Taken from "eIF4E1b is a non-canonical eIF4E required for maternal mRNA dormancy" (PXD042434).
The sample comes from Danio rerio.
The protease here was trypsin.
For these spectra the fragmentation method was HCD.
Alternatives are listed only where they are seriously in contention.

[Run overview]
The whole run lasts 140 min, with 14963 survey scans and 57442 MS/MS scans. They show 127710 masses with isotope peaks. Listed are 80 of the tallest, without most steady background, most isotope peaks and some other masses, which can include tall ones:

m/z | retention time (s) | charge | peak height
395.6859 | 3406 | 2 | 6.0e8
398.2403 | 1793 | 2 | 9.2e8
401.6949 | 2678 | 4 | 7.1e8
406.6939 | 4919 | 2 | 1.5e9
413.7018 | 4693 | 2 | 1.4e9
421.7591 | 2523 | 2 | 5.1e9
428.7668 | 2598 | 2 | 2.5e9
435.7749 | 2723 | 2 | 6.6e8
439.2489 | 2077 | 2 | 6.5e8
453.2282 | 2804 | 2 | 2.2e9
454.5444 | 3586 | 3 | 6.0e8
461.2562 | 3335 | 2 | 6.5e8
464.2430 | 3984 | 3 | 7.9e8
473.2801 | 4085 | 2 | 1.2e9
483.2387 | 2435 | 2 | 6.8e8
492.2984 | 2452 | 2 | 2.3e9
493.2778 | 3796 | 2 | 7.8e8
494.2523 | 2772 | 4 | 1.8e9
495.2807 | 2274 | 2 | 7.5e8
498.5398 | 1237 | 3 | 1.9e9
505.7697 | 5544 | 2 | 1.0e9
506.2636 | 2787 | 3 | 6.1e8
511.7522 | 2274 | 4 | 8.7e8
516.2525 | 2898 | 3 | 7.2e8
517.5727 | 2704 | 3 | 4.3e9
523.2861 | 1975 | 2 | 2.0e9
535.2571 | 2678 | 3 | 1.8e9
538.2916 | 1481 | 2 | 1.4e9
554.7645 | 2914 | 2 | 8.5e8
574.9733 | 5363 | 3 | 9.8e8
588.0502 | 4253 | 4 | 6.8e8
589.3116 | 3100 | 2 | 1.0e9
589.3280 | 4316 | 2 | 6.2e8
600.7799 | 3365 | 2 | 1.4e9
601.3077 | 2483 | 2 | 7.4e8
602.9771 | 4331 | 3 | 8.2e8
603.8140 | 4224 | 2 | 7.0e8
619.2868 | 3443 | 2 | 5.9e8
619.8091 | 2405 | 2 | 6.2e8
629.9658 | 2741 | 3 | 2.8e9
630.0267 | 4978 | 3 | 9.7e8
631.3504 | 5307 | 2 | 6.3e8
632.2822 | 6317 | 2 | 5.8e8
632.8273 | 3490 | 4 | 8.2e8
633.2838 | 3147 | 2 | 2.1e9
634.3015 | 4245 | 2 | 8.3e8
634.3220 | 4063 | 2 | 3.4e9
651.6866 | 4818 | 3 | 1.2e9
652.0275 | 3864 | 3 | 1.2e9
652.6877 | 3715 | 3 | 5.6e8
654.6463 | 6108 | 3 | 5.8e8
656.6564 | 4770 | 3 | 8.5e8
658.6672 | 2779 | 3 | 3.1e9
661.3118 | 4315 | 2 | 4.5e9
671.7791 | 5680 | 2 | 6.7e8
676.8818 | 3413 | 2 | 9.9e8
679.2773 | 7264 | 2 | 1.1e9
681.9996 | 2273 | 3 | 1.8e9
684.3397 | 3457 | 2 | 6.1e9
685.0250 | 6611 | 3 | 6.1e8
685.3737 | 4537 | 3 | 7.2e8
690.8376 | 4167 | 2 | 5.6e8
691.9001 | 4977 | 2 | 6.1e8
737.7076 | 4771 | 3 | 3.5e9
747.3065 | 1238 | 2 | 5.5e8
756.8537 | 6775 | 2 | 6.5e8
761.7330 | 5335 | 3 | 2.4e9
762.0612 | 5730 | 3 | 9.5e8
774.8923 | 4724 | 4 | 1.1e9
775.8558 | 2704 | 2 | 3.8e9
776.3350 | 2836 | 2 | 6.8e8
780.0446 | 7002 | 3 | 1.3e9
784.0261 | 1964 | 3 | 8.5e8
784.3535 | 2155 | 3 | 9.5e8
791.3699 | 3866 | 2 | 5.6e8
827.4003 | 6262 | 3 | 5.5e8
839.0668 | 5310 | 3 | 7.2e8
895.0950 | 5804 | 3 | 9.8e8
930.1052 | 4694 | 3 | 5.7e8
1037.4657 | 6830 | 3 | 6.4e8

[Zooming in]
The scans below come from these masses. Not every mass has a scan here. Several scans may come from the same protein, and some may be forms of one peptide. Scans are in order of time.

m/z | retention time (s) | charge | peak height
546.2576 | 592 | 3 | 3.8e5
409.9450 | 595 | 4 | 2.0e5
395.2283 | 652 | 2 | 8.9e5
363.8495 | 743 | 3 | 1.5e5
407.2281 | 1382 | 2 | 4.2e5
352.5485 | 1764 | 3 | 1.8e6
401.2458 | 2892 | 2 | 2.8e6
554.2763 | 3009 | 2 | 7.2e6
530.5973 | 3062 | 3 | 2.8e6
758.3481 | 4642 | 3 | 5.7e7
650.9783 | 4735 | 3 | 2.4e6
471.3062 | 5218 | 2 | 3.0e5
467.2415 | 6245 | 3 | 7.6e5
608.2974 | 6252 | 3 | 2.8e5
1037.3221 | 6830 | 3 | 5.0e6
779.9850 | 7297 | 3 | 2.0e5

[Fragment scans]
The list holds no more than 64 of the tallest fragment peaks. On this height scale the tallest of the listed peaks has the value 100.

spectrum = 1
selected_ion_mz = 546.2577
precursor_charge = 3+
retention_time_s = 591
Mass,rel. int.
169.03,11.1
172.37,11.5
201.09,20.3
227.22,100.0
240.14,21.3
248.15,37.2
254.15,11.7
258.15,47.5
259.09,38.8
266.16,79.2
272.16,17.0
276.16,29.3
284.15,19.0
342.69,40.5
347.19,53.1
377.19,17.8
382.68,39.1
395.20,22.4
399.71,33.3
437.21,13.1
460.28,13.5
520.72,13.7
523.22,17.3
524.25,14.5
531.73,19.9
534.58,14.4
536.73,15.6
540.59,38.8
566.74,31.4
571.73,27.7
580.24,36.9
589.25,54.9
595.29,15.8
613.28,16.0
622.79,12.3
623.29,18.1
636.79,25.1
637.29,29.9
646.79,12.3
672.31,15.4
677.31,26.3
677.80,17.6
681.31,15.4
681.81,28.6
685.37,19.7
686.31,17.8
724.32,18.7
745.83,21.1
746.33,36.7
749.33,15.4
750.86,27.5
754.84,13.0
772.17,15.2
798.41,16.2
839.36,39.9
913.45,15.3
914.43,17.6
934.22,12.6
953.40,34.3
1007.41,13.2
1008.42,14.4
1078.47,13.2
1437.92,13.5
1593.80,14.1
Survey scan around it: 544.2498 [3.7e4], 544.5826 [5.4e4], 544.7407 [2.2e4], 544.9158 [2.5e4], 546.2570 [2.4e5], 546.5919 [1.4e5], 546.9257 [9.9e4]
Peak assignments: [(276.16, "y2"), (347.19, "y3"), (460.28, "y4"), (342.69, "y6^2"), (798.41, "y7"), (399.71, "y7^2"), (913.45, "y8"), (686.31, "y12^2"), (266.16, "b2"), (395.20, "b3"), (524.25, "b4"), (595.29, "b5"), (724.32, "b6"), (839.36, "b7"), (953.40, "b8"), (589.25, "b10^2"), (681.31, "b12^2"), (745.83, "b13^2"), (258.15, "y2-H2O"), (248.15, "b2-H2O"), (377.19, "b3-H2O"), (536.73, "b9-H2O^2"), (580.24, "b10-H2O^2"), (636.79, "b11-H2O^2"), (672.31, "b12-H2O^2"), (540.59, "precursor-NH3^3"), (201.09, "int. EA"), (254.15, "int. SLA-H2O"), (259.09, "int. EE"), (272.16, "int. SLA"), (637.29, "b11-H2O^2 M+1"), (746.33, "b13^2 M+1")]
Ranking:
#1 HKEEAEDNHSLAEK (prob. 99%)

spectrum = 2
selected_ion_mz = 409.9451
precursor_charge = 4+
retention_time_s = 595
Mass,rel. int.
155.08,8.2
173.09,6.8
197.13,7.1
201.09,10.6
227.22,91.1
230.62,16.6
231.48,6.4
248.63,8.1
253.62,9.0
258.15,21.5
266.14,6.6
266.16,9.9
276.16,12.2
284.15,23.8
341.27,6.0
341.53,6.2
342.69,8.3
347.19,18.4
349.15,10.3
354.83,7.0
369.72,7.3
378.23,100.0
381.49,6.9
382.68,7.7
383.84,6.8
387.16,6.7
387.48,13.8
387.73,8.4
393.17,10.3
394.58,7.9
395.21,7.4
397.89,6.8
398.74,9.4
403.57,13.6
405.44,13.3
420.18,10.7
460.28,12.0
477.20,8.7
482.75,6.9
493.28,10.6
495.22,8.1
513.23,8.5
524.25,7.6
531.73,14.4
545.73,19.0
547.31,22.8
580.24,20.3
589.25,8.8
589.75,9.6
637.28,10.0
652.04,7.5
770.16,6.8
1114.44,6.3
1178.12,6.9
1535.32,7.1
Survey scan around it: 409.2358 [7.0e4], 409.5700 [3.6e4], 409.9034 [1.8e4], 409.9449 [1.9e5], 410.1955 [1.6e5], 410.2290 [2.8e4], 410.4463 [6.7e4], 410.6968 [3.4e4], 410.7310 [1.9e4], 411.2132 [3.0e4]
Same neutral mass as scan 1, at another charge and at about the same time. Shared peaks include scan 1's b2, b3, b4, b10^2, y2, y3, y4 and y6^2.
Peak assignments: [(276.16, "y2"), (347.19, "y3"), (460.28, "y4"), (547.31, "y5"), (342.69, "y6^2"), (266.16, "b2"), (395.21, "b3"), (524.25, "b4"), (420.18, "b7^2"), (477.20, "b8^2"), (545.73, "b9^2"), (589.25, "b10^2"), (393.17, "b10^3"), (258.15, "y2-H2O"), (513.23, "y9-NH3^2"), (253.62, "b4-H2O^2"), (580.24, "b10-H2O^2"), (637.28, "b11-NH3^2"), (405.44, "precursor-H2O^4"), (589.75, "b10^2 M+1")]
Ranking:
#1 HKEEAEDNHSLAEK (prob. 99%)

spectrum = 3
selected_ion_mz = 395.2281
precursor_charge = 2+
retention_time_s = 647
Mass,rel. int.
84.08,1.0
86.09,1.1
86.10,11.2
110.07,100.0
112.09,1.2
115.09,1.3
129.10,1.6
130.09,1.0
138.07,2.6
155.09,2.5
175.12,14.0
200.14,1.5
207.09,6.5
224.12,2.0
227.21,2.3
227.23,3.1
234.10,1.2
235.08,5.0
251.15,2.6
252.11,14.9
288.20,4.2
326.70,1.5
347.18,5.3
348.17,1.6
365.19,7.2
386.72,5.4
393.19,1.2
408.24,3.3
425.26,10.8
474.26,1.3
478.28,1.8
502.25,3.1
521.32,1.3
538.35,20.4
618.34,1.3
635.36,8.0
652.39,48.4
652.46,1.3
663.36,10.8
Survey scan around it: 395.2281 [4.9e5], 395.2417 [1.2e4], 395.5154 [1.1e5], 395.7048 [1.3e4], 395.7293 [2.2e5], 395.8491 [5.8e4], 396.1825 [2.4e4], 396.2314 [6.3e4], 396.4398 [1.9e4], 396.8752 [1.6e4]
Peak assignments: none made
Ranking: no reliable match

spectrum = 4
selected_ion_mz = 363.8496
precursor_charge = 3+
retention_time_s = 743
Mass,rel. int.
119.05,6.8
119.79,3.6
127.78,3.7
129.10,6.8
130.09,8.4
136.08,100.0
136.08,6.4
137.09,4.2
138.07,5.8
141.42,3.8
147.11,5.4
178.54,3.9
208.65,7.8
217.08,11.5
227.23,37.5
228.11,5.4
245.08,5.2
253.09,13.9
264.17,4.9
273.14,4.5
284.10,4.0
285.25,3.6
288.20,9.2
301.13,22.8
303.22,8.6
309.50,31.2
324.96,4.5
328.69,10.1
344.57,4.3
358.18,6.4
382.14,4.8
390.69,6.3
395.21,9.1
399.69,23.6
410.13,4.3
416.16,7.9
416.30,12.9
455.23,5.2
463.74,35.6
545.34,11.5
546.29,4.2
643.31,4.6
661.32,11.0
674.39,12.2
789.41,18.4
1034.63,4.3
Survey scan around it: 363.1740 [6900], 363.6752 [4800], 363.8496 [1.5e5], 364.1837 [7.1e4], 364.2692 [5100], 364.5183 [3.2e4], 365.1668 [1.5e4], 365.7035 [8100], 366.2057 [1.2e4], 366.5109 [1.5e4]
Peak assignments: [(147.11, "y1"), (303.22, "y2"), (416.30, "y3"), (208.65, "y3^2"), (545.34, "y4"), (674.39, "y5"), (789.41, "y6"), (395.21, "y6^2"), (463.74, "y7^2"), (309.50, "y7^3"), (301.13, "b2"), (416.16, "b3"), (129.10, "y1-H2O"), (130.09, "y1-NH3"), (264.17, "y4-H2O^2"), (328.69, "y5-H2O^2"), (455.23, "y7-NH3^2"), (273.14, "a2"), (358.18, "precursor-NH3^3"), (217.08, "int. DE-CO"), (245.08, "int. DE"), (253.09, "int. HD"), (382.14, "int. HDE"), (136.08, "immonium Y")]
Ranking:
#1 YHDEELRK (prob. 99%)

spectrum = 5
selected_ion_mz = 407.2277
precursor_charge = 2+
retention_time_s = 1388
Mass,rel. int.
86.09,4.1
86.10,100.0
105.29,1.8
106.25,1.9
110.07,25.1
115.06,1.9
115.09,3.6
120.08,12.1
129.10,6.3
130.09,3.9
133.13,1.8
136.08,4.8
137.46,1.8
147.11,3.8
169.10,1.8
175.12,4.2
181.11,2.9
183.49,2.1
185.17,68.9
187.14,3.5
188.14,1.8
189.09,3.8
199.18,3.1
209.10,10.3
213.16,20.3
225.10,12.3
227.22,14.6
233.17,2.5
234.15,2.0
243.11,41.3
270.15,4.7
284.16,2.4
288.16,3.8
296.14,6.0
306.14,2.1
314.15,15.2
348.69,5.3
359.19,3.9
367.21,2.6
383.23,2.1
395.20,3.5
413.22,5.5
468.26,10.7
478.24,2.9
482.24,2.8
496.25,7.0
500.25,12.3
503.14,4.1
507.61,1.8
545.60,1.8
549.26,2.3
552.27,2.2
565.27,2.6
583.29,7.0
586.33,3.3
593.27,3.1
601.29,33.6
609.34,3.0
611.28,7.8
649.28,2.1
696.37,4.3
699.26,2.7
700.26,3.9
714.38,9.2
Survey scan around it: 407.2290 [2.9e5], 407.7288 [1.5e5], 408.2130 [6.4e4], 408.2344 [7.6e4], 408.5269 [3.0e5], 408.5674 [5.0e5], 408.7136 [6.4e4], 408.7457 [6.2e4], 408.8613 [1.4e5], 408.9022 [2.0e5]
Peak assignments: [(243.11, "y2"), (314.15, "y3"), (413.22, "y4"), (500.25, "y5"), (601.29, "y6"), (714.38, "y7"), (213.16, "b2"), (225.10, "y2-H2O"), (296.14, "y3-H2O"), (395.20, "y4-H2O"), (482.24, "y5-H2O"), (583.29, "y6-H2O"), (696.37, "y7-H2O"), (348.69, "y7-H2O^2"), (383.23, "b4-H2O"), (185.17, "a2"), (181.11, "int. AH-CO"), (189.09, "int. TS"), (209.10, "int. AH"), (270.15, "int. TSV-H2O"), (288.16, "int. TSV"), (359.19, "int. TSVA"), (86.10, "immonium L/I"), (110.07, "immonium H")]
Ranking:
#1 VLTSVAHS (prob. 99%)

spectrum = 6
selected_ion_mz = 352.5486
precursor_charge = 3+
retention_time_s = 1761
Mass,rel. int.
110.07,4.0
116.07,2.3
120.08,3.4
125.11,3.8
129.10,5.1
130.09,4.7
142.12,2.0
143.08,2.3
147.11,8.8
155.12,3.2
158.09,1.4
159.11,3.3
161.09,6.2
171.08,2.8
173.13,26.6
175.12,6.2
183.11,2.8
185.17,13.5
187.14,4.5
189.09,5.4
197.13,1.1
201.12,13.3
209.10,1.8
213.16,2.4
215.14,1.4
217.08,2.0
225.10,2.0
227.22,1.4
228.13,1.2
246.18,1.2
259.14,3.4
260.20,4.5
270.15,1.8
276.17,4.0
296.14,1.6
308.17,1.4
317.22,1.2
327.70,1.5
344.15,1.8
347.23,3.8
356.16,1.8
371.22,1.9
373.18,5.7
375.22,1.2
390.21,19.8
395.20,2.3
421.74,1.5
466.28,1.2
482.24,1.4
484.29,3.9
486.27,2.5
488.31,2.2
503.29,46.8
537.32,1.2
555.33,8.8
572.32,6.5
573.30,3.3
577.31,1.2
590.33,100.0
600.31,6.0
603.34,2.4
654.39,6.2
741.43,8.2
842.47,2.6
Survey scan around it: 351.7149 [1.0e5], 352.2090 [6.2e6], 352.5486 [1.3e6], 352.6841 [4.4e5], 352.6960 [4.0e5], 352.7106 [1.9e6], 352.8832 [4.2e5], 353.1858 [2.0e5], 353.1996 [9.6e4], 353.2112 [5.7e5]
Peak assignments: [(147.11, "y1"), (260.20, "y2"), (347.23, "y3"), (484.29, "y4"), (555.33, "y5"), (654.39, "y6"), (327.70, "y6^2"), (741.43, "y7"), (371.22, "y7^2"), (842.47, "y8"), (421.74, "y8^2"), (213.16, "b2"), (129.10, "y1-H2O"), (130.09, "y1-NH3"), (466.28, "y4-H2O"), (537.32, "y5-H2O"), (185.17, "a2"), (110.07, "immonium H")]
Ranking:
#1 VLTSVAHSLK picked at isotope +1 (prob. 99%)

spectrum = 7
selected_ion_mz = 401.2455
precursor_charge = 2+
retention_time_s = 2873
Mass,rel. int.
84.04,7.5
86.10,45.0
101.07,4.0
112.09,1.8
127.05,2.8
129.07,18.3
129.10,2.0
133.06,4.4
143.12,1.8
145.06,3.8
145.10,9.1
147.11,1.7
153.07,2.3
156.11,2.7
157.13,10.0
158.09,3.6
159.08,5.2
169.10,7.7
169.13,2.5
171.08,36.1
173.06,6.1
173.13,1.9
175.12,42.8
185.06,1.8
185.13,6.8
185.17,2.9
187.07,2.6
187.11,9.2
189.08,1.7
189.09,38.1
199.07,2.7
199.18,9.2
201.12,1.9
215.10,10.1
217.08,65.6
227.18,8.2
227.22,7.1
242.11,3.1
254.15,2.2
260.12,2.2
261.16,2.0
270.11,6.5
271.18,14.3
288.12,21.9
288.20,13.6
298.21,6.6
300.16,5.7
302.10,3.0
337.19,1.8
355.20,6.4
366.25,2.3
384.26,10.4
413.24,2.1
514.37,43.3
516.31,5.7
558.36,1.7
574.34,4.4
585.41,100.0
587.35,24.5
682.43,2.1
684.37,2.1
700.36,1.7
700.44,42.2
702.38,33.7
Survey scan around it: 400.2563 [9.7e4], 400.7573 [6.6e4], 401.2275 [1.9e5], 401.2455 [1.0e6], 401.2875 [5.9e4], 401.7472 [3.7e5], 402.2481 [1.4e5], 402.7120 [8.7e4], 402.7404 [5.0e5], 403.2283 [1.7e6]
Peak assignments: [(175.12, "y1"), (288.20, "y2"), (514.37, "y4"), (585.41, "y5"), (700.44, "y6"), (217.08, "b2"), (288.12, "b3"), (158.09, "y1-NH3"), (271.18, "y2-NH3"), (384.26, "y3-NH3"), (682.43, "y6-H2O"), (199.07, "b2-H2O"), (270.11, "b3-H2O"), (189.09, "a2"), (260.12, "a3"), (157.13, "int. AI-CO"), (159.08, "int. DA-CO"), (185.13, "int. AI"), (187.07, "int. DA"), (199.18, "int. IL-CO"), (227.18, "int. IL"), (298.21, "int. AIL"), (300.16, "int. DAI"), (413.24, "int. DAIL"), (86.10, "immonium L/I"), (112.09, "immonium R-NH3")]
Ranking:
#1 TDAILLR (prob. 95%)

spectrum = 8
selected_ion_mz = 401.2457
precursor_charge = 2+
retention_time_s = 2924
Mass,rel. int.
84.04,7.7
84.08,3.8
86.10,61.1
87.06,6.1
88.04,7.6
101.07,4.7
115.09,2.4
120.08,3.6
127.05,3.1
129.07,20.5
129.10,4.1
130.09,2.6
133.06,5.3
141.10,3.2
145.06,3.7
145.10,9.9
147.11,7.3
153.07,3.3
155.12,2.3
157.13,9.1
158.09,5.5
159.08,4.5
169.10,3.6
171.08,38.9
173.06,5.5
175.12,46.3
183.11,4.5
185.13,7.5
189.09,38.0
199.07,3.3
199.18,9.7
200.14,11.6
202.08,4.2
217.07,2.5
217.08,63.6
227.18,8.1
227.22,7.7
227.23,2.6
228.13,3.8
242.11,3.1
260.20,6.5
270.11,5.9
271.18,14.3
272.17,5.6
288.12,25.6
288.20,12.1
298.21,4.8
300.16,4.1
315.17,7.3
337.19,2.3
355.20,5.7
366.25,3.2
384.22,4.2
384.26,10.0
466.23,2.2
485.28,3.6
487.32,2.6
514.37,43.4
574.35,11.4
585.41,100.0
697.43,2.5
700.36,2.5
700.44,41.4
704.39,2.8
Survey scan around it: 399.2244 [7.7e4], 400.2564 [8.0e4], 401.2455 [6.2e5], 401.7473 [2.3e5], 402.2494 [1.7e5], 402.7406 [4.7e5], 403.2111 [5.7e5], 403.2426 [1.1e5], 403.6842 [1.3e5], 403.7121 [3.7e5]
Same precursor as scan 7. Shared peaks include that scan's b2, b3, y1, y2, y4, y5 and y6.
Peak assignments: [(175.12, "y1"), (288.20, "y2"), (514.37, "y4"), (585.41, "y5"), (700.44, "y6"), (217.08, "b2"), (288.12, "b3"), (158.09, "y1-NH3"), (271.18, "y2-NH3"), (384.26, "y3-NH3"), (199.07, "b2-H2O"), (270.11, "b3-H2O"), (189.09, "a2"), (157.13, "int. AI-CO"), (185.13, "int. AI"), (199.18, "int. IL-CO"), (227.18, "int. IL"), (298.21, "int. AIL"), (300.16, "int. DAI"), (86.10, "immonium L/I"), (88.04, "immonium D")]
Ranking:
#1 TDAILLR (prob. 98%)

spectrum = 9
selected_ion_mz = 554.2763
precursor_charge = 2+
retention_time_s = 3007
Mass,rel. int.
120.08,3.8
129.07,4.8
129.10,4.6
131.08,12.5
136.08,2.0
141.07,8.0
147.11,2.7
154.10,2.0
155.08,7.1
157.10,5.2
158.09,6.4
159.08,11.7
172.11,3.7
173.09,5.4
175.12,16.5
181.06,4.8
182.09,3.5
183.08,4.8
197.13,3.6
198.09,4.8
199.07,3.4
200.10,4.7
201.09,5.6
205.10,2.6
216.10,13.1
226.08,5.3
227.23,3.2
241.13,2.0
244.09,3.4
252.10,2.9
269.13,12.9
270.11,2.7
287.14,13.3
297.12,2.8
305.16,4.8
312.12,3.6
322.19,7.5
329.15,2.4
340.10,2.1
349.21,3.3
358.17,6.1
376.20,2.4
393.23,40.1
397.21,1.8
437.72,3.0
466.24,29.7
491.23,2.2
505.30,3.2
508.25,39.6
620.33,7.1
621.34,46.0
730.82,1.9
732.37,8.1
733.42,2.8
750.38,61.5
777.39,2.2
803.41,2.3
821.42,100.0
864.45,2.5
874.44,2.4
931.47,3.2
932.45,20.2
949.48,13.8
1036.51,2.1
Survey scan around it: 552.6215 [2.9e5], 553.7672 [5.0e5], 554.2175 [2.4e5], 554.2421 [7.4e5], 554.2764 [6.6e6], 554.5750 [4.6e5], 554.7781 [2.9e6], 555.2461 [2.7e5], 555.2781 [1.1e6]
Peak assignments: [(175.12, "y1"), (322.19, "y2"), (393.23, "y3"), (508.25, "y4"), (621.34, "y5"), (750.38, "y6"), (821.42, "y7"), (949.48, "y8"), (1036.51, "y9"), (159.08, "b2"), (287.14, "b3"), (358.17, "b4"), (158.09, "y1-NH3"), (305.16, "y2-NH3"), (376.20, "y3-NH3"), (491.23, "y4-NH3"), (732.37, "y6-H2O"), (803.41, "y7-H2O"), (931.47, "y8-H2O"), (932.45, "y8-NH3"), (466.24, "y8-H2O^2"), (141.07, "b2-H2O"), (269.13, "b3-H2O"), (270.11, "b3-NH3"), (131.08, "a2"), (172.11, "int. QA-CO"), (173.09, "int. AE-CO"), (183.08, "int. AE-H2O"), (198.09, "int. SQ-H2O"), (200.10, "int. QA"), (201.09, "int. AE"), (216.10, "int. SQ"), (329.15, "int. QAE"), (120.08, "immonium F")]
Ranking:
#1 ASQAEIDAFR (prob. 99%)

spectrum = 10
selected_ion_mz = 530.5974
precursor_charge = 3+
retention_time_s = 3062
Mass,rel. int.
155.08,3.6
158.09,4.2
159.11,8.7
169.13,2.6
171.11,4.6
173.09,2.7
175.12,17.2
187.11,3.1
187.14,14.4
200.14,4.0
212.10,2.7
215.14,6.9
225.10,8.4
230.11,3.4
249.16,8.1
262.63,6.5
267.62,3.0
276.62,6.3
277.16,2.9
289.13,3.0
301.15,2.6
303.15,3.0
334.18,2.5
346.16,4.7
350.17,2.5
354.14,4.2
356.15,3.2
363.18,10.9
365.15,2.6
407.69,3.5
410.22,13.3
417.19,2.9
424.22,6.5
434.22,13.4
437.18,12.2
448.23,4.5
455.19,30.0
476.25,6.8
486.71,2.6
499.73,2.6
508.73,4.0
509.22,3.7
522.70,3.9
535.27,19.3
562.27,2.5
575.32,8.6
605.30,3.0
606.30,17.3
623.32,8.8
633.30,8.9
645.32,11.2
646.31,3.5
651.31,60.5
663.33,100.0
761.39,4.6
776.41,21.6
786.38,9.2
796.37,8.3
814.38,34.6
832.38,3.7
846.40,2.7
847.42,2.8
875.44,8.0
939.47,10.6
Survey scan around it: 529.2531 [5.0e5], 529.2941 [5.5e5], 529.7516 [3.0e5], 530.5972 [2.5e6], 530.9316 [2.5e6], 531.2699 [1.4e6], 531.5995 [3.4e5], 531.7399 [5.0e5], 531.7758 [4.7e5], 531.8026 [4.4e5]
Peak assignments: [(175.12, "y1"), (363.18, "y3"), (434.22, "y4"), (535.27, "y5"), (606.30, "y6"), (663.33, "y7"), (776.41, "y8"), (939.47, "y9"), (225.10, "b2"), (354.14, "b3"), (455.19, "b4"), (276.62, "b5^2"), (651.31, "b6"), (814.38, "b7"), (407.69, "b7^2"), (158.09, "y1-NH3"), (289.13, "y2-NH3"), (346.16, "y3-NH3"), (417.19, "y4-NH3"), (645.32, "y7-H2O"), (437.18, "b4-H2O"), (267.62, "b5-H2O^2"), (633.30, "b6-H2O"), (796.37, "b7-H2O"), (605.30, "b12-H2O^2"), (623.32, "a6"), (786.38, "a7"), (155.08, "int. AT-H2O"), (171.11, "int. LG"), (173.09, "int. AT"), (212.10, "int. GAT-H2O"), (230.11, "int. GAT"), (249.16, "int. YL-CO"), (277.16, "int. YL"), (334.18, "int. YLG")]
Ranking:
#1 HSETPVYLGATAGMR (prob. 99%)
Probably co-isolated: SVNWVTAER [z=2] - b2 187.11, b3 301.15, y4 476.25, y5 575.32, y6 761.39, y7 875.44

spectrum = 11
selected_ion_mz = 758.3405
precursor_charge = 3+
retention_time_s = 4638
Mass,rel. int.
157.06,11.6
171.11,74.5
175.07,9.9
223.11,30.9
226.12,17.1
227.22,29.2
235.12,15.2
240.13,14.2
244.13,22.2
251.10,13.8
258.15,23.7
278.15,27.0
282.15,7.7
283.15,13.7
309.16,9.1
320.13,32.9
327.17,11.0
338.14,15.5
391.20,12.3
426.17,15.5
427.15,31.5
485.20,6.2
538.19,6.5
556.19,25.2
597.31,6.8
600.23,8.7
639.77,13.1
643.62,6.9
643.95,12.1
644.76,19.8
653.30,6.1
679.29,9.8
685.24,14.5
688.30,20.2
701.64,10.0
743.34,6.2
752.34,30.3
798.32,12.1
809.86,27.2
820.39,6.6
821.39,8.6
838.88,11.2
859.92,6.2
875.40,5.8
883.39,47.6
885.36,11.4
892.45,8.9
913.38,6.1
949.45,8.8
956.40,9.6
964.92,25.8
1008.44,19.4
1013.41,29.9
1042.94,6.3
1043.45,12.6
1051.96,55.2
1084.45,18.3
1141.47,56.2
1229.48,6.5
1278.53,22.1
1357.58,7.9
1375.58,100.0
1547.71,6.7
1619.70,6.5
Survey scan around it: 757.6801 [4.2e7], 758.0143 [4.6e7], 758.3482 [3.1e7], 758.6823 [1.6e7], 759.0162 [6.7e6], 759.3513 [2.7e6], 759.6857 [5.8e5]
Peak assignments: [(278.15, "y2"), (427.15, "y3"), (556.19, "y4"), (685.24, "y5"), (798.32, "y6"), (885.36, "y7"), (956.40, "y8"), (1013.41, "y9"), (1084.45, "y10"), (1141.47, "y11"), (1278.53, "y12"), (639.77, "y12^2"), (1375.58, "y13"), (688.30, "y13^2"), (752.34, "y14^2"), (809.86, "y15^2"), (883.39, "y16^2"), (964.92, "y17^2"), (1008.44, "y18^2"), (1051.96, "y19^2"), (701.64, "y19^3"), (171.11, "b2"), (258.15, "b3"), (538.19, "y4-H2O"), (1357.58, "y13-H2O"), (679.29, "y13-H2O^2"), (743.34, "y14-H2O^2"), (1042.94, "y19-H2O^2"), (1043.45, "y19-NH3^2"), (240.13, "b3-H2O"), (327.17, "b4-H2O"), (157.06, "int. SS-H2O"), (175.07, "int. SS"), (223.11, "int. SY-CO"), (235.12, "int. PH"), (244.13, "int. DK"), (251.10, "int. SY"), (320.13, "int. SSY-H2O"), (338.14, "int. SSY"), (391.20, "int. FDK"), (426.17, "int. YFD"), (485.20, "int. SSYF")]
Ranking:
#1 GISSYFDKPHGAGASLEEC[+45.9877]MK (prob. 90%)

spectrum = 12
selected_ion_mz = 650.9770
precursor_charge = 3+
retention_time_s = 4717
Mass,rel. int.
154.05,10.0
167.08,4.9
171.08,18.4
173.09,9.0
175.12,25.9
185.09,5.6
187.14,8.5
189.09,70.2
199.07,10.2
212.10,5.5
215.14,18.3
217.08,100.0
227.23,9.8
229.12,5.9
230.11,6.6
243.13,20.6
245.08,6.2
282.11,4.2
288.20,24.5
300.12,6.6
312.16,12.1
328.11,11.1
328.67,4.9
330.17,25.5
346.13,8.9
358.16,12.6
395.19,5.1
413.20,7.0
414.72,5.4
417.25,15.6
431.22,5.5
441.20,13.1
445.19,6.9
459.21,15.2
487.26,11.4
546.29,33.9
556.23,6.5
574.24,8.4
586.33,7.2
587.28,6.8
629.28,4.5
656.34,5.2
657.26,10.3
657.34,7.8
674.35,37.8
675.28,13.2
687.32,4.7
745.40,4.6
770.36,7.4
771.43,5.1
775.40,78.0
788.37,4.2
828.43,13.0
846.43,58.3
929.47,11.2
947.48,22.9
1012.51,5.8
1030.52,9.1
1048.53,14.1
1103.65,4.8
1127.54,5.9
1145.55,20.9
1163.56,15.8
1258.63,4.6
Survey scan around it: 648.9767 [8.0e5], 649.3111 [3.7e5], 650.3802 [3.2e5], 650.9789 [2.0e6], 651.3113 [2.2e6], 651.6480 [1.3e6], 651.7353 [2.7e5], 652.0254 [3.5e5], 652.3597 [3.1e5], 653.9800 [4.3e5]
Peak assignments: none made
Ranking: unidentified

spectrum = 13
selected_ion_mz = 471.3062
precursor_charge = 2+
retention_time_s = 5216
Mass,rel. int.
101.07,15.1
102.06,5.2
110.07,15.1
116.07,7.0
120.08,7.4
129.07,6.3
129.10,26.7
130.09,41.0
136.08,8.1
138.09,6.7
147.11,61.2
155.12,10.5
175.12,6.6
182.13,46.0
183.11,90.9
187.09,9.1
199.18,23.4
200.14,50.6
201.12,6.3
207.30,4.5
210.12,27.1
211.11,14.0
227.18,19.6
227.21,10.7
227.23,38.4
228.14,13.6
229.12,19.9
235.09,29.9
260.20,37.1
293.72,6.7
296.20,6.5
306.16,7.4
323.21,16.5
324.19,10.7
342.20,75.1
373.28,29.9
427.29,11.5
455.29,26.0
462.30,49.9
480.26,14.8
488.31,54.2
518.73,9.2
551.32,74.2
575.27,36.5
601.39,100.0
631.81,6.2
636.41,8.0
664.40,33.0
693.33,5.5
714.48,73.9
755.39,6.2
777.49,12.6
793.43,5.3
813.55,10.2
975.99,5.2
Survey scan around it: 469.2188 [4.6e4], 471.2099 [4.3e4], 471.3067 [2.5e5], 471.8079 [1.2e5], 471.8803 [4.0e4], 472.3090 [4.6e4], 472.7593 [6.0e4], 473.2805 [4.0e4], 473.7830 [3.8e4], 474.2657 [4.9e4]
Peak assignments: [(147.11, "y1"), (260.20, "y2"), (373.28, "y3"), (488.31, "y4"), (601.39, "y5"), (714.48, "y6"), (813.55, "y7"), (228.14, "b2"), (129.10, "y1-H2O"), (130.09, "y1-NH3"), (210.12, "b2-H2O"), (211.11, "b2-NH3"), (323.21, "b3-H2O"), (324.19, "b3-NH3"), (551.32, "b5-H2O"), (664.40, "b6-H2O"), (777.49, "b7-H2O"), (101.07, "a1"), (200.14, "a2"), (462.30, "precursor-H2O^2"), (199.18, "int. IL-CO"), (201.12, "int. LD-CO"), (227.18, "int. IL"), (229.12, "int. LD"), (342.20, "int. ILD"), (455.29, "int. ILDL")]
Ranking:
#1 QVILDLLK (prob. 99%)

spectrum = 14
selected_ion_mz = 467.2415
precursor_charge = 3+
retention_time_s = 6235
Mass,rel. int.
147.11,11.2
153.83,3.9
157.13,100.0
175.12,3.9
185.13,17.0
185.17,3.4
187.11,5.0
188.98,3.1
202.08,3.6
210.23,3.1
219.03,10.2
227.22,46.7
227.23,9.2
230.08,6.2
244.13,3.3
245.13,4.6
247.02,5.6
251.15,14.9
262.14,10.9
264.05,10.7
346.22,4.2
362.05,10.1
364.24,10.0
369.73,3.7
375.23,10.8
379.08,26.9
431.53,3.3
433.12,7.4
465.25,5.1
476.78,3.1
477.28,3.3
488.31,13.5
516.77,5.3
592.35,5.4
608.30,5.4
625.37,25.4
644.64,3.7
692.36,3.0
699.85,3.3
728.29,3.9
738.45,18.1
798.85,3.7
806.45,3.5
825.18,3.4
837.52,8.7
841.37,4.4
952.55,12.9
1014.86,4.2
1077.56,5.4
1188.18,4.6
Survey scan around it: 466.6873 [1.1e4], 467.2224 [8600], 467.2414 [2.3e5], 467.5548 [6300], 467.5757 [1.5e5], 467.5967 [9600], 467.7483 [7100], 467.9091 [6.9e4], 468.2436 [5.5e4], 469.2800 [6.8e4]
Peak assignments: [(147.11, "y1"), (262.14, "y2"), (375.23, "y3"), (488.31, "y4"), (625.37, "y5"), (738.45, "y6"), (369.73, "y6^2"), (837.52, "y7"), (952.55, "y8"), (476.78, "y8^2"), (608.30, "y10^2"), (185.13, "b2"), (244.13, "y2-H2O"), (157.13, "a2"), (202.08, "int. ND-CO"), (230.08, "int. ND"), (251.15, "int. LH"), (264.05, "int. C[+45.9877]N"), (364.24, "int. LHL"), (379.08, "int. C[+45.9877]ND"), (465.25, "int. DVLH"), (477.28, "y8^2 M+1")]
Ranking:
#1 AIC[+45.9877]NDVLHLLDK (prob. 90%)

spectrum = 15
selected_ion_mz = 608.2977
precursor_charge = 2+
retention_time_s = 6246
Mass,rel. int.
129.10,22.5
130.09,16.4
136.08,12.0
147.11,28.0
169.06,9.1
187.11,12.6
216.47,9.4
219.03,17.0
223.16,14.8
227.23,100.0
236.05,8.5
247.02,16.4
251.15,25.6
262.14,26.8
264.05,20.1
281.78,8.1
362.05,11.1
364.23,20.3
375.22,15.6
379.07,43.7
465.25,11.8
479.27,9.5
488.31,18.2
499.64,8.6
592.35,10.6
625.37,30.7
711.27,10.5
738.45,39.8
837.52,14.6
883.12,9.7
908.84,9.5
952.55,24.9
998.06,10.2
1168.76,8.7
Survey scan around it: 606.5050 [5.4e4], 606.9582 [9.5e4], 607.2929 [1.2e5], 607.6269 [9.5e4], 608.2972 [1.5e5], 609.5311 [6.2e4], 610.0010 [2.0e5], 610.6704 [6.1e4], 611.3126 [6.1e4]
Compared with scan 14, the neutral mass is about 184.12 Da lighter. The peaks in common include that scan's y1, y2, y3, y4, y5, y6, y7 and y8.
Peak assignments: [(147.11, "y1"), (262.14, "y2"), (375.22, "y3"), (488.31, "y4"), (625.37, "y5"), (738.45, "y6"), (837.52, "y7"), (952.55, "y8"), (264.05, "b2"), (379.07, "b3"), (129.10, "y1-H2O"), (130.09, "y1-NH3"), (247.02, "b2-NH3"), (362.05, "b3-NH3"), (711.27, "b6-NH3"), (236.05, "a2"), (223.16, "int. LH-CO"), (251.15, "int. LH"), (364.23, "int. LHL"), (465.25, "int. DVLH"), (479.27, "int. HLLD")]
Ranking:
#1 C[+45.9877]NDVLHLLDK (prob. 90%)

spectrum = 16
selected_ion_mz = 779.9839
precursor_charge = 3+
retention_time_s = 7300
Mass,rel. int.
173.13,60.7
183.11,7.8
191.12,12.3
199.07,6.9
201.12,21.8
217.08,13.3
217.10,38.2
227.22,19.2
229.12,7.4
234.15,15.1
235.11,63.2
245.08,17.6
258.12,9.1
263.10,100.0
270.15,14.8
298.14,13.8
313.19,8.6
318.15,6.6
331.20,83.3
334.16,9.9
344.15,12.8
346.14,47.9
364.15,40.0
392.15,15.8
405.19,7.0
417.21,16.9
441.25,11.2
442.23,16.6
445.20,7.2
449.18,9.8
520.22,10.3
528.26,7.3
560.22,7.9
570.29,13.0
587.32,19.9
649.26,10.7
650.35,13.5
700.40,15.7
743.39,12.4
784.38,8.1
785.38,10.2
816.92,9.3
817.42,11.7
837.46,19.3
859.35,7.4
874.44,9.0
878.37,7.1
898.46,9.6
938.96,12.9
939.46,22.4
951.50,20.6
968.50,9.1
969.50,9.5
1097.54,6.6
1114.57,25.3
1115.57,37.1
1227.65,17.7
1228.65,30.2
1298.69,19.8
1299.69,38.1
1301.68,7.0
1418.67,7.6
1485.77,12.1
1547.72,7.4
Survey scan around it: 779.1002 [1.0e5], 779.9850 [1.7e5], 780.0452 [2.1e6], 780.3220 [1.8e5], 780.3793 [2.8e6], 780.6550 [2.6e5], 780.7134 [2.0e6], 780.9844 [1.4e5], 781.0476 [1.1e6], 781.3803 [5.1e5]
Peak assignments: none made
Ranking: no reliable match
Several fragments fit a peptide of similar m/z: FDTVEDFWALYNHIQQPSK [z=3] - y2 234.15, b2 263.10, y3 331.20, b3 364.15, y5 587.32, y6 700.40, y7 837.46, y8 951.50, y9 1114.57, y10 1227.65, y11 1298.69

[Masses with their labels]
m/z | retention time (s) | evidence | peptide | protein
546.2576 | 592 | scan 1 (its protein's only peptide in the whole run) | HKEEAEDNHSLAEK | tyw1 (rests on one peptide)
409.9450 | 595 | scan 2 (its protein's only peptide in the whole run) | HKEEAEDNHSLAEK | tyw1 (rests on one peptide)
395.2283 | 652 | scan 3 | unknown | -
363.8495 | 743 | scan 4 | YHDEELRK | si:dkey-45d16.4
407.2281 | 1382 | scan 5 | VLTSVAHS | entpd1
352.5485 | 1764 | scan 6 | VLTSVAHSLK picked at isotope +1 | entpd1
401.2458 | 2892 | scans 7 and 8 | TDAILLR | entpd1
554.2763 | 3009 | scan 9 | ASQAEIDAFR | pgk1
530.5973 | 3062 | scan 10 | HSETPVYLGATAGMR | entpd1
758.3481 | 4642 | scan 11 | GISSYFDKPHGAGASLEEC[+45.9877]MK | entpd1
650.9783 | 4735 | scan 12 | unknown | -
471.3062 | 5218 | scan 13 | QVILDLLK | si:dkey-45d16.4
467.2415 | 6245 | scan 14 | AIC[+45.9877]NDVLHLLDK | ywhaz
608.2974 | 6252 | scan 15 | C[+45.9877]NDVLHLLDK | ywhaz
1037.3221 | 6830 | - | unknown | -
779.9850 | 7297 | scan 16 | unknown | -

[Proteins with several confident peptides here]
- Scans 4 and 13: 2 peptides of Uncharacterized protein si:dkey-45d16.4 isoform X3 (si:dkey-45d16.4, A0A8M9QAX7). These scans cover residues 126-133 and 251-258 of its 269 residues.
- Scans 5, 6, 7, 8, 10 and 11: 5 peptides of Ectonucleoside triphosphate diphosphohydrolase 1 (entpd1, E7FG27). These scans cover residues 90-110, 121-135, 148-157 and 263-269 of its 496 residues.
- Scans 14 and 15: 2 peptides of 14-3-3 protein zeta/delta (ywhaz, B8JLJ3). These scans cover residues 91-102 of its 244 residues.